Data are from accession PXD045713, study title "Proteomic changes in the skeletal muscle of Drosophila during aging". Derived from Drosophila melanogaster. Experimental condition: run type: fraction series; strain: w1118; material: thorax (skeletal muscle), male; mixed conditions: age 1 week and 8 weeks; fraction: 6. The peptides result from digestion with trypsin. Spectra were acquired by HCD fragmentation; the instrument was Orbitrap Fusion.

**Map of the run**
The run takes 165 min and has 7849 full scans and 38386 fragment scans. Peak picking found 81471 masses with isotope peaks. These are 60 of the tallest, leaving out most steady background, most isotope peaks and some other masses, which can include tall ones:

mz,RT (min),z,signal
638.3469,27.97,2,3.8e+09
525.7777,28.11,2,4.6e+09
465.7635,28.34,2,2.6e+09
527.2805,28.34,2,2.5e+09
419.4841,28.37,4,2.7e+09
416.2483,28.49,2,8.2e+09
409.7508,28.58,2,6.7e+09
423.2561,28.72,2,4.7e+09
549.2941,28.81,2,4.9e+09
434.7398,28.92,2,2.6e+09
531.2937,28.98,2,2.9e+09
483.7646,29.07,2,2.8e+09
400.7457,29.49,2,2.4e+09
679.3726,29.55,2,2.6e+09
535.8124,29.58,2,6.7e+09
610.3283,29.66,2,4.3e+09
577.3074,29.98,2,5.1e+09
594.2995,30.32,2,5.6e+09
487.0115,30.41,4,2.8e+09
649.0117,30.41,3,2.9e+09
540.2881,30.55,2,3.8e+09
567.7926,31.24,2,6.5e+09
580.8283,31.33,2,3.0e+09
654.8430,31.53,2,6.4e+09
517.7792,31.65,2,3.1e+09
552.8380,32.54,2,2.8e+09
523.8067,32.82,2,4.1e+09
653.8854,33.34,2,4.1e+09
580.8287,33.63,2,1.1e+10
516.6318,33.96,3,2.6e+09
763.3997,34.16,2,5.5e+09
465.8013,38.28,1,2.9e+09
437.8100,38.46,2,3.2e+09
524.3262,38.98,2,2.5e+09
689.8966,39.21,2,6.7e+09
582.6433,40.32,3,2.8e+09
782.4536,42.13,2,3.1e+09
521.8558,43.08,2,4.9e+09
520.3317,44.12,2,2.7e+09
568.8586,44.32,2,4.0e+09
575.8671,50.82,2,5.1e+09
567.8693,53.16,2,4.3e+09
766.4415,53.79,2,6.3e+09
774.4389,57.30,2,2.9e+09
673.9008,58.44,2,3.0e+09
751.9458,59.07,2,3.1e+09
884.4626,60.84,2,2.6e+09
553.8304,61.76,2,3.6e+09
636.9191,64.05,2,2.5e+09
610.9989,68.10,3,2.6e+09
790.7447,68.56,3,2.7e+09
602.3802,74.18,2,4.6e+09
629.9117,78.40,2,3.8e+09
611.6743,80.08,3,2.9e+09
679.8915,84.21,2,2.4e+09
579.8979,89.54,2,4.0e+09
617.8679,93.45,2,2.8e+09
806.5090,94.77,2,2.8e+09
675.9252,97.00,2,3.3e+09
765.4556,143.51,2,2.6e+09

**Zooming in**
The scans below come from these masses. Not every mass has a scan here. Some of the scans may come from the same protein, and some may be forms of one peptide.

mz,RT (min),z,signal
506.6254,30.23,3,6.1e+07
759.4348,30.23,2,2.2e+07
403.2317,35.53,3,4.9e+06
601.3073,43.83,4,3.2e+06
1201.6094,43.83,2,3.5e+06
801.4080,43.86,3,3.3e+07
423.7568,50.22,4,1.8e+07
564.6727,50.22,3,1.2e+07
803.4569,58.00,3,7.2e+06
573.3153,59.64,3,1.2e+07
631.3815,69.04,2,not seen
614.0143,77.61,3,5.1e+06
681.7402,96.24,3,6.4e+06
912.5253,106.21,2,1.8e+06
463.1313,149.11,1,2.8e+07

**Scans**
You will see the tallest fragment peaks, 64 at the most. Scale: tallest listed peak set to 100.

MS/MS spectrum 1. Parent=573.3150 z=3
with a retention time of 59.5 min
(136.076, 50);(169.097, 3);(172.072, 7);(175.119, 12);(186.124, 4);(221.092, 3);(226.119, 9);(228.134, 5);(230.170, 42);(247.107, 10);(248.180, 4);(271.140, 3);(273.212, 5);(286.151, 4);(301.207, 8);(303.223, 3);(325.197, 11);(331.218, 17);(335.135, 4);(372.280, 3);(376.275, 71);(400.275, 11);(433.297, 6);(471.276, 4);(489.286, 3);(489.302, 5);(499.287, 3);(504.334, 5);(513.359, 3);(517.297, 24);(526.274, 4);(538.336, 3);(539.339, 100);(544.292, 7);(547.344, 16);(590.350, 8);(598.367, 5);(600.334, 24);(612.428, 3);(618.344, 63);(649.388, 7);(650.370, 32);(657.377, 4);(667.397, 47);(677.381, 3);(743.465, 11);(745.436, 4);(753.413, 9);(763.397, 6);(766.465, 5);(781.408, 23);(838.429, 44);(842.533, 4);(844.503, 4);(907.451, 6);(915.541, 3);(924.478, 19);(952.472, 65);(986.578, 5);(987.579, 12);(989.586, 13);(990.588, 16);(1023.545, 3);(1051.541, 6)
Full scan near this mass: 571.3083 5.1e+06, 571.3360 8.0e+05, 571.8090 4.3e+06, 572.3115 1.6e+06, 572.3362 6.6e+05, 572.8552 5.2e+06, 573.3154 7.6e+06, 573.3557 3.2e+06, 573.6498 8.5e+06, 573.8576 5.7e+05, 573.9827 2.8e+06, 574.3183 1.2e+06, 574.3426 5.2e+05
Proposed peptides:
* [TMT6plex]-TWTYGNVQYK[TMT6plex], probability 0.99
What each peak is: y1 376.275, y2 539.339, y3 667.397, y4 766.465, b1 331.218, b2 517.297, b3 618.344, b4 781.408, b5 838.429, b6 952.472, b7 1051.541, y3-H2O 649.388, y3-NH3 650.370, b2-H2O 499.287, b3-H2O 600.334, b4-H2O 763.397, a1 303.223, a2 489.302, a3 590.350, a4 753.413, a6 924.478, a7 1023.545, int. GN 172.072, int. YG 221.092, int. VQ 228.134, int. GNV 271.140, int. YGN 335.135, imm(Y) 136.076, cleaved tag 230.170

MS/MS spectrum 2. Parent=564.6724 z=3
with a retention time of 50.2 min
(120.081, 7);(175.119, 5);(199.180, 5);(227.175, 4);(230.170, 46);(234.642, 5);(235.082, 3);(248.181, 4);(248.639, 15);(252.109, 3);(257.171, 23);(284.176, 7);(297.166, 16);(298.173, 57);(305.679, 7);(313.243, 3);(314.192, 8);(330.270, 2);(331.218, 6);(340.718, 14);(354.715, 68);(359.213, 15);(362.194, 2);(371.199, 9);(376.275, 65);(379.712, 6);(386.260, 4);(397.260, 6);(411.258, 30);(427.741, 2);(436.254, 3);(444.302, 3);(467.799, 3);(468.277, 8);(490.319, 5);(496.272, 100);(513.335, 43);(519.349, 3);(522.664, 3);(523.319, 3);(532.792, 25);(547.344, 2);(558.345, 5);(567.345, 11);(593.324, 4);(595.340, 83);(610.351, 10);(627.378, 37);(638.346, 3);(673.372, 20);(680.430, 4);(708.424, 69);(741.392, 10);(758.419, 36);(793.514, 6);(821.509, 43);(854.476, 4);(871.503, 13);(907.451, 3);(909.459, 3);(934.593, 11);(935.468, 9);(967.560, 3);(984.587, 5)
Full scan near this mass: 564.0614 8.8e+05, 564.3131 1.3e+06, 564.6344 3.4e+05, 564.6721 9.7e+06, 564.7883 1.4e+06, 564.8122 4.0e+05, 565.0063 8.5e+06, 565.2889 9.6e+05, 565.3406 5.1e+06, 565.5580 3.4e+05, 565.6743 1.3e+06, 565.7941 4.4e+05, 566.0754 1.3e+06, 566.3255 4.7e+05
Proposed peptides:
* [TMT6plex]-EHVLLIMNHK[TMT6plex], probability 0.99
What each peak is: y1 376.275, y2 513.335, y2++ 257.171, y3 627.378, y3++ 314.192, y4 758.419, y4++ 379.712, y5 871.503, y5++ 436.254, y6 984.587, b1 359.213, b2 496.272, b2++ 248.639, b3 595.340, b3++ 298.173, b4 708.424, b4++ 354.715, b5 821.509, b5++ 411.258, b6 934.593, b6++ 467.799, y3-NH3 610.351, y3-NH3++ 305.679, y4-NH3 741.392, y4-NH3++ 371.199, y5-NH3 854.476, y5-NH3++ 427.741, y6-NH3 967.560, a1 331.218, a2 468.277, a3 567.345, a4 680.430, a5 793.514, int. LL-CO 199.180, int. LL 227.175, int. NH 252.109, cleaved tag 230.170

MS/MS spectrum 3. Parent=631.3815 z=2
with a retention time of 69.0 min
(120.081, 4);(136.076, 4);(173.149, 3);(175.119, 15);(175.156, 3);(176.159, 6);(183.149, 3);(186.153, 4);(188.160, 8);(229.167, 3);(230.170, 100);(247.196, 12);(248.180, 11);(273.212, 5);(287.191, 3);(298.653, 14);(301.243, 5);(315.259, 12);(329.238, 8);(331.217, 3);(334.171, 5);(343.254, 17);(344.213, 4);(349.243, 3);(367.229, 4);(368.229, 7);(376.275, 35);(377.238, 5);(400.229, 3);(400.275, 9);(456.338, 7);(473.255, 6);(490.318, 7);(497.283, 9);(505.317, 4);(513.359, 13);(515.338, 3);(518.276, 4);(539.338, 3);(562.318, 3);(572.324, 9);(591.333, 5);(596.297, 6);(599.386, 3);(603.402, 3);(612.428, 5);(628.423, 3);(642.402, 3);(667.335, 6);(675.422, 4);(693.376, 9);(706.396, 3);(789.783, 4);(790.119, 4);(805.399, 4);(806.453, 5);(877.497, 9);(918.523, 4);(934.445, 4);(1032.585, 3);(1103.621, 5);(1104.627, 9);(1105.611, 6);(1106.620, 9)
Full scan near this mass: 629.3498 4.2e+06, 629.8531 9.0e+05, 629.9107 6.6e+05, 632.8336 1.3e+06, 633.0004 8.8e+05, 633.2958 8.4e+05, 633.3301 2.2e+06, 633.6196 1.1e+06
Proposed peptides:
* [TMT6plex]-GFTASLAPIR, probability 0.75
* [TMT6plex]-LIADENK[TMT6plex] with an M+1 precursor, probability 0.10
The evidence is split between these peptides.
What each peak is, assuming the first: y1 175.119, b1 287.191, b5 693.376, b6 806.453, b7 877.497, y3-NH3 368.229, imm(F) 120.081, cleaved tag 230.170

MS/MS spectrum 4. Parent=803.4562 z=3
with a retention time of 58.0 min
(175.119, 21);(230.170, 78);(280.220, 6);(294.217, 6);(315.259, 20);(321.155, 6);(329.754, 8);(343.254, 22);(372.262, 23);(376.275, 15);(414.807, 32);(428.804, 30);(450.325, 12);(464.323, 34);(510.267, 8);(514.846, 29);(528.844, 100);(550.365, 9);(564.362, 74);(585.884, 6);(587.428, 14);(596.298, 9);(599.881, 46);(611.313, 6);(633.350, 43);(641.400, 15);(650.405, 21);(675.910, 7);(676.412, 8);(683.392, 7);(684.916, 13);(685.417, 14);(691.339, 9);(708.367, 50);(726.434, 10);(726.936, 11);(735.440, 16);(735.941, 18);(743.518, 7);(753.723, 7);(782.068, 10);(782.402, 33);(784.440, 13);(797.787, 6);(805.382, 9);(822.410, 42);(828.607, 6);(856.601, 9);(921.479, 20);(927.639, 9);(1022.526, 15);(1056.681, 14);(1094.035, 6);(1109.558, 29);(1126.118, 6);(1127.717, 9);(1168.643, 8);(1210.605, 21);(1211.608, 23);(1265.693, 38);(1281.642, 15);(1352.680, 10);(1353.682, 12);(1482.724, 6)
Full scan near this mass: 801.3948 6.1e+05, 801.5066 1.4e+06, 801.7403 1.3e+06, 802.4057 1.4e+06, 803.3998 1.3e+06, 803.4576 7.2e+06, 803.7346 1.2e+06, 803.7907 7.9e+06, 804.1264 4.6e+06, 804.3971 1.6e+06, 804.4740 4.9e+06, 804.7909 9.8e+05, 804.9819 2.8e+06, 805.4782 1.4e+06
Proposed peptides:
* [TMT6plex]-K[TMT6plex]VGLAEAATSTVNPTTAYR, probability 0.99
What each peak is: y1 175.119, y4 510.267, y5 611.313, y6 708.367, y7 822.410, y8 921.479, y9 1022.526, y10 1109.558, y11 1210.605, y12 1281.642, y13 1352.680, b1 587.428, b1++ 294.217, b3 743.518, b3++ 372.262, b4 856.601, b4++ 428.804, b5 927.639, b5++ 464.323, b6 1056.681, b6++ 528.844, b7 1127.717, b7++ 564.362, b8++ 599.881, b9++ 650.405, y2-NH3 321.155, y6-NH3 691.339, y7-NH3 805.382, b9-H2O++ 641.400, b10-H2O++ 684.916, b11-H2O++ 735.440, a4 828.607, precursor-NH3+++ 797.787, cleaved tag 230.170, b10-H2O++ isotope 685.417, b11-H2O++ isotope 735.941, y11 isotope 1211.608, y13 isotope 1353.682

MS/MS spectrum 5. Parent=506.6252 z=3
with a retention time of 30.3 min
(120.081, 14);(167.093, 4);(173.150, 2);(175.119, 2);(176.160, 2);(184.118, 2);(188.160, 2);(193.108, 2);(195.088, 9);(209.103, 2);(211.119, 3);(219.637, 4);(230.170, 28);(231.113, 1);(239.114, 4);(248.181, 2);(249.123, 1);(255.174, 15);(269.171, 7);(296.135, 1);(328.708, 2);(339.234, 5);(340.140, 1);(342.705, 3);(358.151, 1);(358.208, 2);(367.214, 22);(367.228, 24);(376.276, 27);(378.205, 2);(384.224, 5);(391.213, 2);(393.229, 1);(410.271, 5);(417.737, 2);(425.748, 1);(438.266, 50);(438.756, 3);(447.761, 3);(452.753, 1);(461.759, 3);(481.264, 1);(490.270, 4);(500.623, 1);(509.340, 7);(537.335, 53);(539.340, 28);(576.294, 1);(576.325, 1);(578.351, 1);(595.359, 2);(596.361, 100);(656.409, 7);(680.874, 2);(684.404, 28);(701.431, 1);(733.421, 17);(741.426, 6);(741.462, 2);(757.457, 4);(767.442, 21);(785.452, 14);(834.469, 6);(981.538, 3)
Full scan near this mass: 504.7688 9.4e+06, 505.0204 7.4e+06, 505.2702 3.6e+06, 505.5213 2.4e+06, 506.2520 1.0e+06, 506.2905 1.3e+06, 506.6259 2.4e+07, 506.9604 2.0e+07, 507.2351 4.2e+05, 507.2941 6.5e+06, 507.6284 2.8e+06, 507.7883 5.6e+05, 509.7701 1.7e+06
Proposed peptides:
* [TMT6plex]-HAVFTHGYK[TMT6plex], probability 0.99
What each peak is: y1 376.276, y2 539.340, y3 596.361, y4 733.421, y4++ 367.214, y5 834.469, y5++ 417.737, y6 981.538, y8++ 576.325, b1 367.228, b1++ 184.118, b2 438.266, b2++ 219.637, b3 537.335, b3++ 269.171, b4 684.404, b4++ 342.705, b5 785.452, b5++ 393.229, b6++ 461.759, b7++ 490.270, y3-H2O 578.351, b5-H2O 767.442, b5-H2O++ 384.224, b6-H2O++ 452.753, b7-H2O++ 481.264, a1 339.234, a2 410.271, a3 509.340, a4 656.409, a5 757.457, precursor-H2O+++ 500.623, int. HG-CO 167.093, int. HG 195.088, int. TH-CO 211.119, int. FT-H2O 231.113, int. TH 239.114, int. FT 249.123, int. THG 296.135, int. HGY 358.151, imm(F) 120.081, cleaved tag 230.170

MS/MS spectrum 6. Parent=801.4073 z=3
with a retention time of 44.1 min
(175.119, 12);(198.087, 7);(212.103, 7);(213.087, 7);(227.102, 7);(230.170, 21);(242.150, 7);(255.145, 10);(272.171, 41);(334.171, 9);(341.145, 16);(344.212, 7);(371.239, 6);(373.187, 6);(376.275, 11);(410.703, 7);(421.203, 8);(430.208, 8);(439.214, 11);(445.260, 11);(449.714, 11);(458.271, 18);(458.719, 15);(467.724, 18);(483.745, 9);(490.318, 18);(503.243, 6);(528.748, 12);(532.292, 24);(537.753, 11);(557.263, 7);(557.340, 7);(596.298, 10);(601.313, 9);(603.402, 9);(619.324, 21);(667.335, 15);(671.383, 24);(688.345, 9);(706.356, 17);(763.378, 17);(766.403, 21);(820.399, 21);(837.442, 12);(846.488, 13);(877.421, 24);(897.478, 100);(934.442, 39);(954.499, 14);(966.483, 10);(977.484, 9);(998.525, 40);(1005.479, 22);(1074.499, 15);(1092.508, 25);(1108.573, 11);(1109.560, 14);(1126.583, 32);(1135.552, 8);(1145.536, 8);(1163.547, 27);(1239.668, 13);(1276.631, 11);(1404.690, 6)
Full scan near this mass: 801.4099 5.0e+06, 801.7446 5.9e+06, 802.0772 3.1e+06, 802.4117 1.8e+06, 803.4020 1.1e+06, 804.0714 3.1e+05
Proposed peptides:
* [TMT6plex]-NTSSSGGGGASALQTPENVSVPR, probability 0.99
What each peak is: y1 175.119, y2 272.171, y3 371.239, y4 458.271, y5 557.340, y6 671.383, y8 897.478, y9 998.525, y10 1126.583, y11 1239.668, b1 344.212, b2 445.260, b3 532.292, b4 619.324, b5 706.356, b6 763.378, b7 820.399, b8 877.421, b9 934.442, b10 1005.479, b11 1092.508, b12 1163.547, b13 1276.631, b14 1404.690, y2-NH3 255.145, y10-H2O 1108.573, y10-NH3 1109.560, b4-H2O 601.313, b5-H2O 688.345, b11-H2O 1074.499, b12-H2O 1145.536, a10 977.484, a12 1135.552, int. PE 227.102, int. LQ 242.150, int. PEN 341.145, cleaved tag 230.170

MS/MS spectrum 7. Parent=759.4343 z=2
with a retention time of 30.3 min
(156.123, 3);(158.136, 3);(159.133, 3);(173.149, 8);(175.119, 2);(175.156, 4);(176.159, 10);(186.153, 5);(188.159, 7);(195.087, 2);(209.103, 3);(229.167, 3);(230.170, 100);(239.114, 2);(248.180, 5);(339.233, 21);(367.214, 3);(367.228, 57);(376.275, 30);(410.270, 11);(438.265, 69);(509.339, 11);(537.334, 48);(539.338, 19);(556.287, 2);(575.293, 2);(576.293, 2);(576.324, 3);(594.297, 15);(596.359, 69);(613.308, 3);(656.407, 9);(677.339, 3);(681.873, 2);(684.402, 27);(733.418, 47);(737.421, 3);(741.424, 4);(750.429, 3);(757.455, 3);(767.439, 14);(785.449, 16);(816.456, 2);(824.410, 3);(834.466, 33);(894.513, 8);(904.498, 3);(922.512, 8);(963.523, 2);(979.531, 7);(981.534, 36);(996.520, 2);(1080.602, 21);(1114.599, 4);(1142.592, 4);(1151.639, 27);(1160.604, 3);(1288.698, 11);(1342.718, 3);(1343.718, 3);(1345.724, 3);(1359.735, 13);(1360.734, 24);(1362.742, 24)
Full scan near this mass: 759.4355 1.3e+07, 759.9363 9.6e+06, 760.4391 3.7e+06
Same neutral mass as scan 5, at another charge and at about the same time. Shared peaks include scan 5's y1, y2, y3, y4, y4++, y5, y6 and y8++.
Proposed peptides:
* [TMT6plex]-HAVFTHGYK[TMT6plex], probability 0.99
What each peak is: y1 376.275, y2 539.338, y3 596.359, y4 733.418, y4++ 367.214, y5 834.466, y6 981.534, y7 1080.602, y8 1151.639, y8++ 576.324, b1 367.228, b2 438.265, b3 537.334, b4 684.402, b5 785.449, b6 922.512, b7 979.531, b8 1142.592, y5-H2O 816.456, y6-H2O 963.523, b5-H2O 767.439, b6-H2O 904.498, a1 339.233, a2 410.270, a3 509.339, a4 656.407, a5 757.455, a6 894.513, a8 1114.599, precursor-H2O++ 750.429, int. HG 195.087, int. TH 239.114, cleaved tag 230.170

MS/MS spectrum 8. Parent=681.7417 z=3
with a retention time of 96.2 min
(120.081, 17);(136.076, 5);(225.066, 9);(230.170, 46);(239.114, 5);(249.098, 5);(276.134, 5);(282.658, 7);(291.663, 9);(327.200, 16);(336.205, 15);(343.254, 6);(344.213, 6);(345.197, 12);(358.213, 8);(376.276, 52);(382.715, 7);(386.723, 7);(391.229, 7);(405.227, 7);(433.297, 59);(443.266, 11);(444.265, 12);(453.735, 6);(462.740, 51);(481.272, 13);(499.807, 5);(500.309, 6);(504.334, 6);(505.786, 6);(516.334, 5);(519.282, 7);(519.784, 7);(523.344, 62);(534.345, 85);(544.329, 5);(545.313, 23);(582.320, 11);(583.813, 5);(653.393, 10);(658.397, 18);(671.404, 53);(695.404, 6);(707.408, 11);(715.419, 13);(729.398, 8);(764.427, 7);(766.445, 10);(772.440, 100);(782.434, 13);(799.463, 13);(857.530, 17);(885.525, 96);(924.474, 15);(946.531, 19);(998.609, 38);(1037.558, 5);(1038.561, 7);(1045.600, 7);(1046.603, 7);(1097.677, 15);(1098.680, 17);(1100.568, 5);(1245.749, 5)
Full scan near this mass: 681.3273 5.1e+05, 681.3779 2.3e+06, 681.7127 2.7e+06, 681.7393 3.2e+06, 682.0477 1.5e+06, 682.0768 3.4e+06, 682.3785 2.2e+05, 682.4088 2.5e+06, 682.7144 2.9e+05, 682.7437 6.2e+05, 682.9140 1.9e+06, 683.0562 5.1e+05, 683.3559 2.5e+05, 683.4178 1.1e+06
Proposed peptides:
* [TMT6plex]-DVTIGGIIVFQHTGK[TMT6plex], probability 0.90
What each peak is: y1 376.276, y2 433.297, y3 534.345, y4 671.404, y4++ 336.205, y5 799.463, y6 946.531, y7 1045.600, b1 345.197, b2 444.265, b3 545.313, b4 658.397, b5 715.419, b6 772.440, b7 885.525, b8 998.609, b9 1097.677, y3-H2O 516.334, y4-H2O 653.393, y4-H2O++ 327.200, y5-NH3 782.434, y5-H2O++ 391.229, a7 857.530, int. HT 239.114, int. FQ 276.134, imm(F) 120.081, cleaved tag 230.170, y7 isotope 1046.603, b9 isotope 1098.680

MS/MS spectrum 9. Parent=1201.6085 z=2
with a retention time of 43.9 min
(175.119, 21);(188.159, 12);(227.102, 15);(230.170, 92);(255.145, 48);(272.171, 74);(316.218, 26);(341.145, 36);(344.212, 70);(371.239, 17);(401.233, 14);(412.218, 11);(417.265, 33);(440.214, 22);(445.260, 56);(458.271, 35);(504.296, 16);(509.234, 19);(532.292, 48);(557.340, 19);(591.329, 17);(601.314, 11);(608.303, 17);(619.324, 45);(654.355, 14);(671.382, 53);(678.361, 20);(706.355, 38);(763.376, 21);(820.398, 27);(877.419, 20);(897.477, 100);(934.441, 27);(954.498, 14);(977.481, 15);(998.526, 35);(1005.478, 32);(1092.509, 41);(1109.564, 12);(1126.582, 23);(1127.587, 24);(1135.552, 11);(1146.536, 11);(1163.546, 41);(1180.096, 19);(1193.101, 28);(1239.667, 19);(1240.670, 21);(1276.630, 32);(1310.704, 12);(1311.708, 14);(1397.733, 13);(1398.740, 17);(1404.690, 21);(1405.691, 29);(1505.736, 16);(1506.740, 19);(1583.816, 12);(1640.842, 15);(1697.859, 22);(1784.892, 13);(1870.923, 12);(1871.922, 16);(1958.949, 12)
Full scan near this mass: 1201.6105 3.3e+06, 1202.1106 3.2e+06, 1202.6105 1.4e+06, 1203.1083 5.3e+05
The same neutral mass as scan 6, in a different charge state and at about the same time. The peaks in common include that scan's y3, y4, y5, y6, y8, y9, y10 and y11.
Proposed peptides:
* [TMT6plex]-NTSSSGGGGASALQTPENVSVPR, probability 0.99
What each peak is: y1 175.119, y2 272.171, y3 371.239, y4 458.271, y5 557.340, y6 671.382, y8 897.477, y9 998.526, y10 1126.582, y11 1239.667, y12 1310.704, y13 1397.733, y20 1870.923, b1 344.212, b2 445.260, b3 532.292, b4 619.324, b5 706.355, b6 763.376, b7 820.398, b8 877.419, b9 934.441, b10 1005.478, b11 1092.509, b12 1163.546, b13 1276.630, b14 1404.690, b15 1505.736, y2-NH3 255.145, y6-NH3 654.355, y10-NH3 1109.564, b4-H2O 601.314, a1 316.218, a2 417.265, a3 504.296, a4 591.329, a5 678.361, a10 977.481, a12 1135.552, precursor-NH3++ 1193.101, int. PE 227.102, int. PEN 341.145, int. PENV 440.214, cleaved tag 230.170, y10 isotope 1127.587, y11 isotope 1240.670, y12 isotope 1311.708, y13 isotope 1398.740, b14 isotope 1405.691, b15 isotope 1506.740, y20 isotope 1871.922

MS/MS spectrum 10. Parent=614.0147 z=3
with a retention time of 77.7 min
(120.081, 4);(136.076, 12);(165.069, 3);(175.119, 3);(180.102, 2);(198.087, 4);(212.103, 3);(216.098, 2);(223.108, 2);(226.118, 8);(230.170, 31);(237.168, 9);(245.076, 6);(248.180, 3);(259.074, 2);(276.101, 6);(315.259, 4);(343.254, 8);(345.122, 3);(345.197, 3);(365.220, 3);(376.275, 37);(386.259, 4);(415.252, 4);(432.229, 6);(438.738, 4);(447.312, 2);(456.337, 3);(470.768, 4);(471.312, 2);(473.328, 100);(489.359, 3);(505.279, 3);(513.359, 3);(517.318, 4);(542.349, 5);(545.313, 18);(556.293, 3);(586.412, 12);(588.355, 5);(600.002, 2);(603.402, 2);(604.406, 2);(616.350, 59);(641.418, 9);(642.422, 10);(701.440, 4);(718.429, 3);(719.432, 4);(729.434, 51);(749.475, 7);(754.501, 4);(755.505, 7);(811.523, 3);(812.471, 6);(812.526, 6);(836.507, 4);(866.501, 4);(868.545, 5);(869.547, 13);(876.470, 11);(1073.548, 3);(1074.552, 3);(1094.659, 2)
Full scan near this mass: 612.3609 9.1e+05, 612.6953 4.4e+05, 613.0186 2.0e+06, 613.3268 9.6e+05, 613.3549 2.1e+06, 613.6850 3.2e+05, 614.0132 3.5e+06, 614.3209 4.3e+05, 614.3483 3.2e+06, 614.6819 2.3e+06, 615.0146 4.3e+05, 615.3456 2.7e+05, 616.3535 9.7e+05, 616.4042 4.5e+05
Proposed peptides:
* [TMT6plex]-DSLALM[Oxidation]QSYLPK[TMT6plex], probability 0.99
What each peak is: y1 376.275, y2 473.328, y2++ 237.168, y3 586.412, y4 749.475, y5 836.507, b1 345.197, b2 432.229, b3 545.313, b4 616.350, b5 729.434, b6 876.470, b6-CH4SO 812.471, b8-H2O 1073.548, a3 517.318, a4 588.355, a5 701.440, int. QS-H2O 198.087, int. QS 216.098, int. M[Oxidation]Q 276.101, imm(Y) 136.076, cleaved tag 230.170, b8-H2O isotope 1074.552

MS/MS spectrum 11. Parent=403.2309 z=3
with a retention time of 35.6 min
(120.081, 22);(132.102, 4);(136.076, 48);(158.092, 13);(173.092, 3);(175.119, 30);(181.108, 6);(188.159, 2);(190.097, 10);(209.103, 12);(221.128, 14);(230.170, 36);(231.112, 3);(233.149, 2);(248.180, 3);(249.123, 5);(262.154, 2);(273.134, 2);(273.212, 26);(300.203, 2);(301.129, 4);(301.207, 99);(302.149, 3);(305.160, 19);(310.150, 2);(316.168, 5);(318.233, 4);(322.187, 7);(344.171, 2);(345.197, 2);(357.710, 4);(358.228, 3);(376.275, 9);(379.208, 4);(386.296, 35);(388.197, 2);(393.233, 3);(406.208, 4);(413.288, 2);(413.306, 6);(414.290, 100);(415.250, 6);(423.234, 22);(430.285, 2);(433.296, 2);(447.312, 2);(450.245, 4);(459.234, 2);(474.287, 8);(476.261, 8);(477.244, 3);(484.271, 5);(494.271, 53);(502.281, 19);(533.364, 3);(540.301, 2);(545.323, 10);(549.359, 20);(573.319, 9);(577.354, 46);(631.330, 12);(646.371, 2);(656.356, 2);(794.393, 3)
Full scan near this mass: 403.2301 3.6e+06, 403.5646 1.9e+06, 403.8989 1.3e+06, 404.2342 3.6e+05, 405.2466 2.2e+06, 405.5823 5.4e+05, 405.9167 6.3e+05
Proposed peptides:
* [TMT6plex]-AIYHATFR, probability 0.99
What each peak is: y1 175.119, y2 322.187, y3 423.234, y4 494.271, y5 631.330, y5++ 316.168, y6 794.393, b1 301.207, b2 414.290, b3 577.354, b4++ 357.710, b5++ 393.233, y1-NH3 158.092, y2-NH3 305.160, y3-NH3 406.208, y4-H2O 476.261, y4-NH3 477.244, a1 273.212, a2 386.296, a3 549.359, int. AT 173.092, int. HA-CO 181.108, int. HA 209.103, int. TF-CO 221.128, int. TF-H2O 231.112, int. TF 249.123, int. YH-CO 273.134, int. YH 301.129, int. HAT 310.150, imm(F) 120.081, imm(Y) 136.076, cleaved tag 230.170

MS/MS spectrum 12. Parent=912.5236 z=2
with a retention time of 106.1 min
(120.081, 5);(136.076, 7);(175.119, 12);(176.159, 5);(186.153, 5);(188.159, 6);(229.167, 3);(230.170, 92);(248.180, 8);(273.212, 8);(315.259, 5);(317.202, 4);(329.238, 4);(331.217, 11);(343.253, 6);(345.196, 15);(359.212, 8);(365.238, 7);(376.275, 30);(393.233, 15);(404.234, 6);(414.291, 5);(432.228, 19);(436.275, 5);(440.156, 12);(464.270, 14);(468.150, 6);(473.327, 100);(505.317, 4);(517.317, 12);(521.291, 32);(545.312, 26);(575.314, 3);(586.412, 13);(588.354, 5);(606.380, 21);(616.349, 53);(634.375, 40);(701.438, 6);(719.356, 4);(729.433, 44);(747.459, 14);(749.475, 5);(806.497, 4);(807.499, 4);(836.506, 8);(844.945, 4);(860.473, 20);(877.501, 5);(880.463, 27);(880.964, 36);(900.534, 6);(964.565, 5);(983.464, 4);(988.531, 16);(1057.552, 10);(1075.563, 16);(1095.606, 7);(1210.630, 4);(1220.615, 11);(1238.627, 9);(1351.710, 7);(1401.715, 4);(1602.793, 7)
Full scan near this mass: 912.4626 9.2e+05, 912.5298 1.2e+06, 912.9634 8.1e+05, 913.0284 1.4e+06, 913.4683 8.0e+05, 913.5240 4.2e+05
Relative to scan 10, this peptide measures about 15.99 Da lighter. Shared peaks include scan 10's b3, b4, b5, y1, y2, y3, y4 and y5. Moved by the same mass: that scan's b6 to 860.473.
Proposed peptides:
* [TMT6plex]-DSLALMQSYLPK[TMT6plex], probability 0.99
What each peak is: y1 376.275, y2 473.327, y3 586.412, y4 749.475, y5 836.506, y6 964.565, y7 1095.606, b1 345.196, b2 432.228, b3 545.312, b4 616.349, b5 729.433, b6 860.473, b7 988.531, b8 1075.563, b9 1238.627, b10 1351.710, b8-H2O 1057.552, b9-H2O 1220.615, a1 317.202, a2 404.234, a3 517.317, a4 588.354, a5 701.438, a9 1210.630, imm(Y) 136.076, cleaved tag 230.170

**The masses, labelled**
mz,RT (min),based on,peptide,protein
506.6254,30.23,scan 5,[TMT6plex]-HAVFTHGYK[TMT6plex],NTPase
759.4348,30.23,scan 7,[TMT6plex]-HAVFTHGYK[TMT6plex],NTPase
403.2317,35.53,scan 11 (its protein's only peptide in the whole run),[TMT6plex]-AIYHATFR,Prosbeta5 (rests on one peptide)
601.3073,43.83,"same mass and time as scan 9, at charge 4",[TMT6plex]-NTSSSGGGGASALQTPENVSVPR,Rpn13
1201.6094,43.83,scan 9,[TMT6plex]-NTSSSGGGGASALQTPENVSVPR,Rpn13
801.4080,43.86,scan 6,[TMT6plex]-NTSSSGGGGASALQTPENVSVPR,Rpn13
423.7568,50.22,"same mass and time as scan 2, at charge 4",[TMT6plex]-EHVLLIMNHK[TMT6plex],Agpat3
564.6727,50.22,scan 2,[TMT6plex]-EHVLLIMNHK[TMT6plex],Agpat3
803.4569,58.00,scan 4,[TMT6plex]-K[TMT6plex]VGLAEAATSTVNPTTAYR,Mecr
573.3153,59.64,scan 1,[TMT6plex]-TWTYGNVQYK[TMT6plex],NTPase
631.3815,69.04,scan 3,[TMT6plex]-GFTASLAPIR (uncertain),"Agpat3, if the peptide is right"
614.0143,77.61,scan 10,[TMT6plex]-DSLALM[Oxidation]QSYLPK[TMT6plex],Rpn2
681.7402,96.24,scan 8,[TMT6plex]-DVTIGGIIVFQHTGK[TMT6plex],Rpn2
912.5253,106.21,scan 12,[TMT6plex]-DSLALMQSYLPK[TMT6plex],Rpn2
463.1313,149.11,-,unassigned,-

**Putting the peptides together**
- Scans 1, 5 and 7: 2 peptides of nucleoside diphosphate phosphatase (NTPase, M9PBV2). These scans cover residues 342-350 and 369-378 of its 524 residues.
- Scans 8, 10 and 12: 2 peptides of 26S proteasome non-ATPase regulatory subunit 1 (Rpn2, Q9V3P6). These scans cover residues 433-444 and 972-986 of its 1020 residues.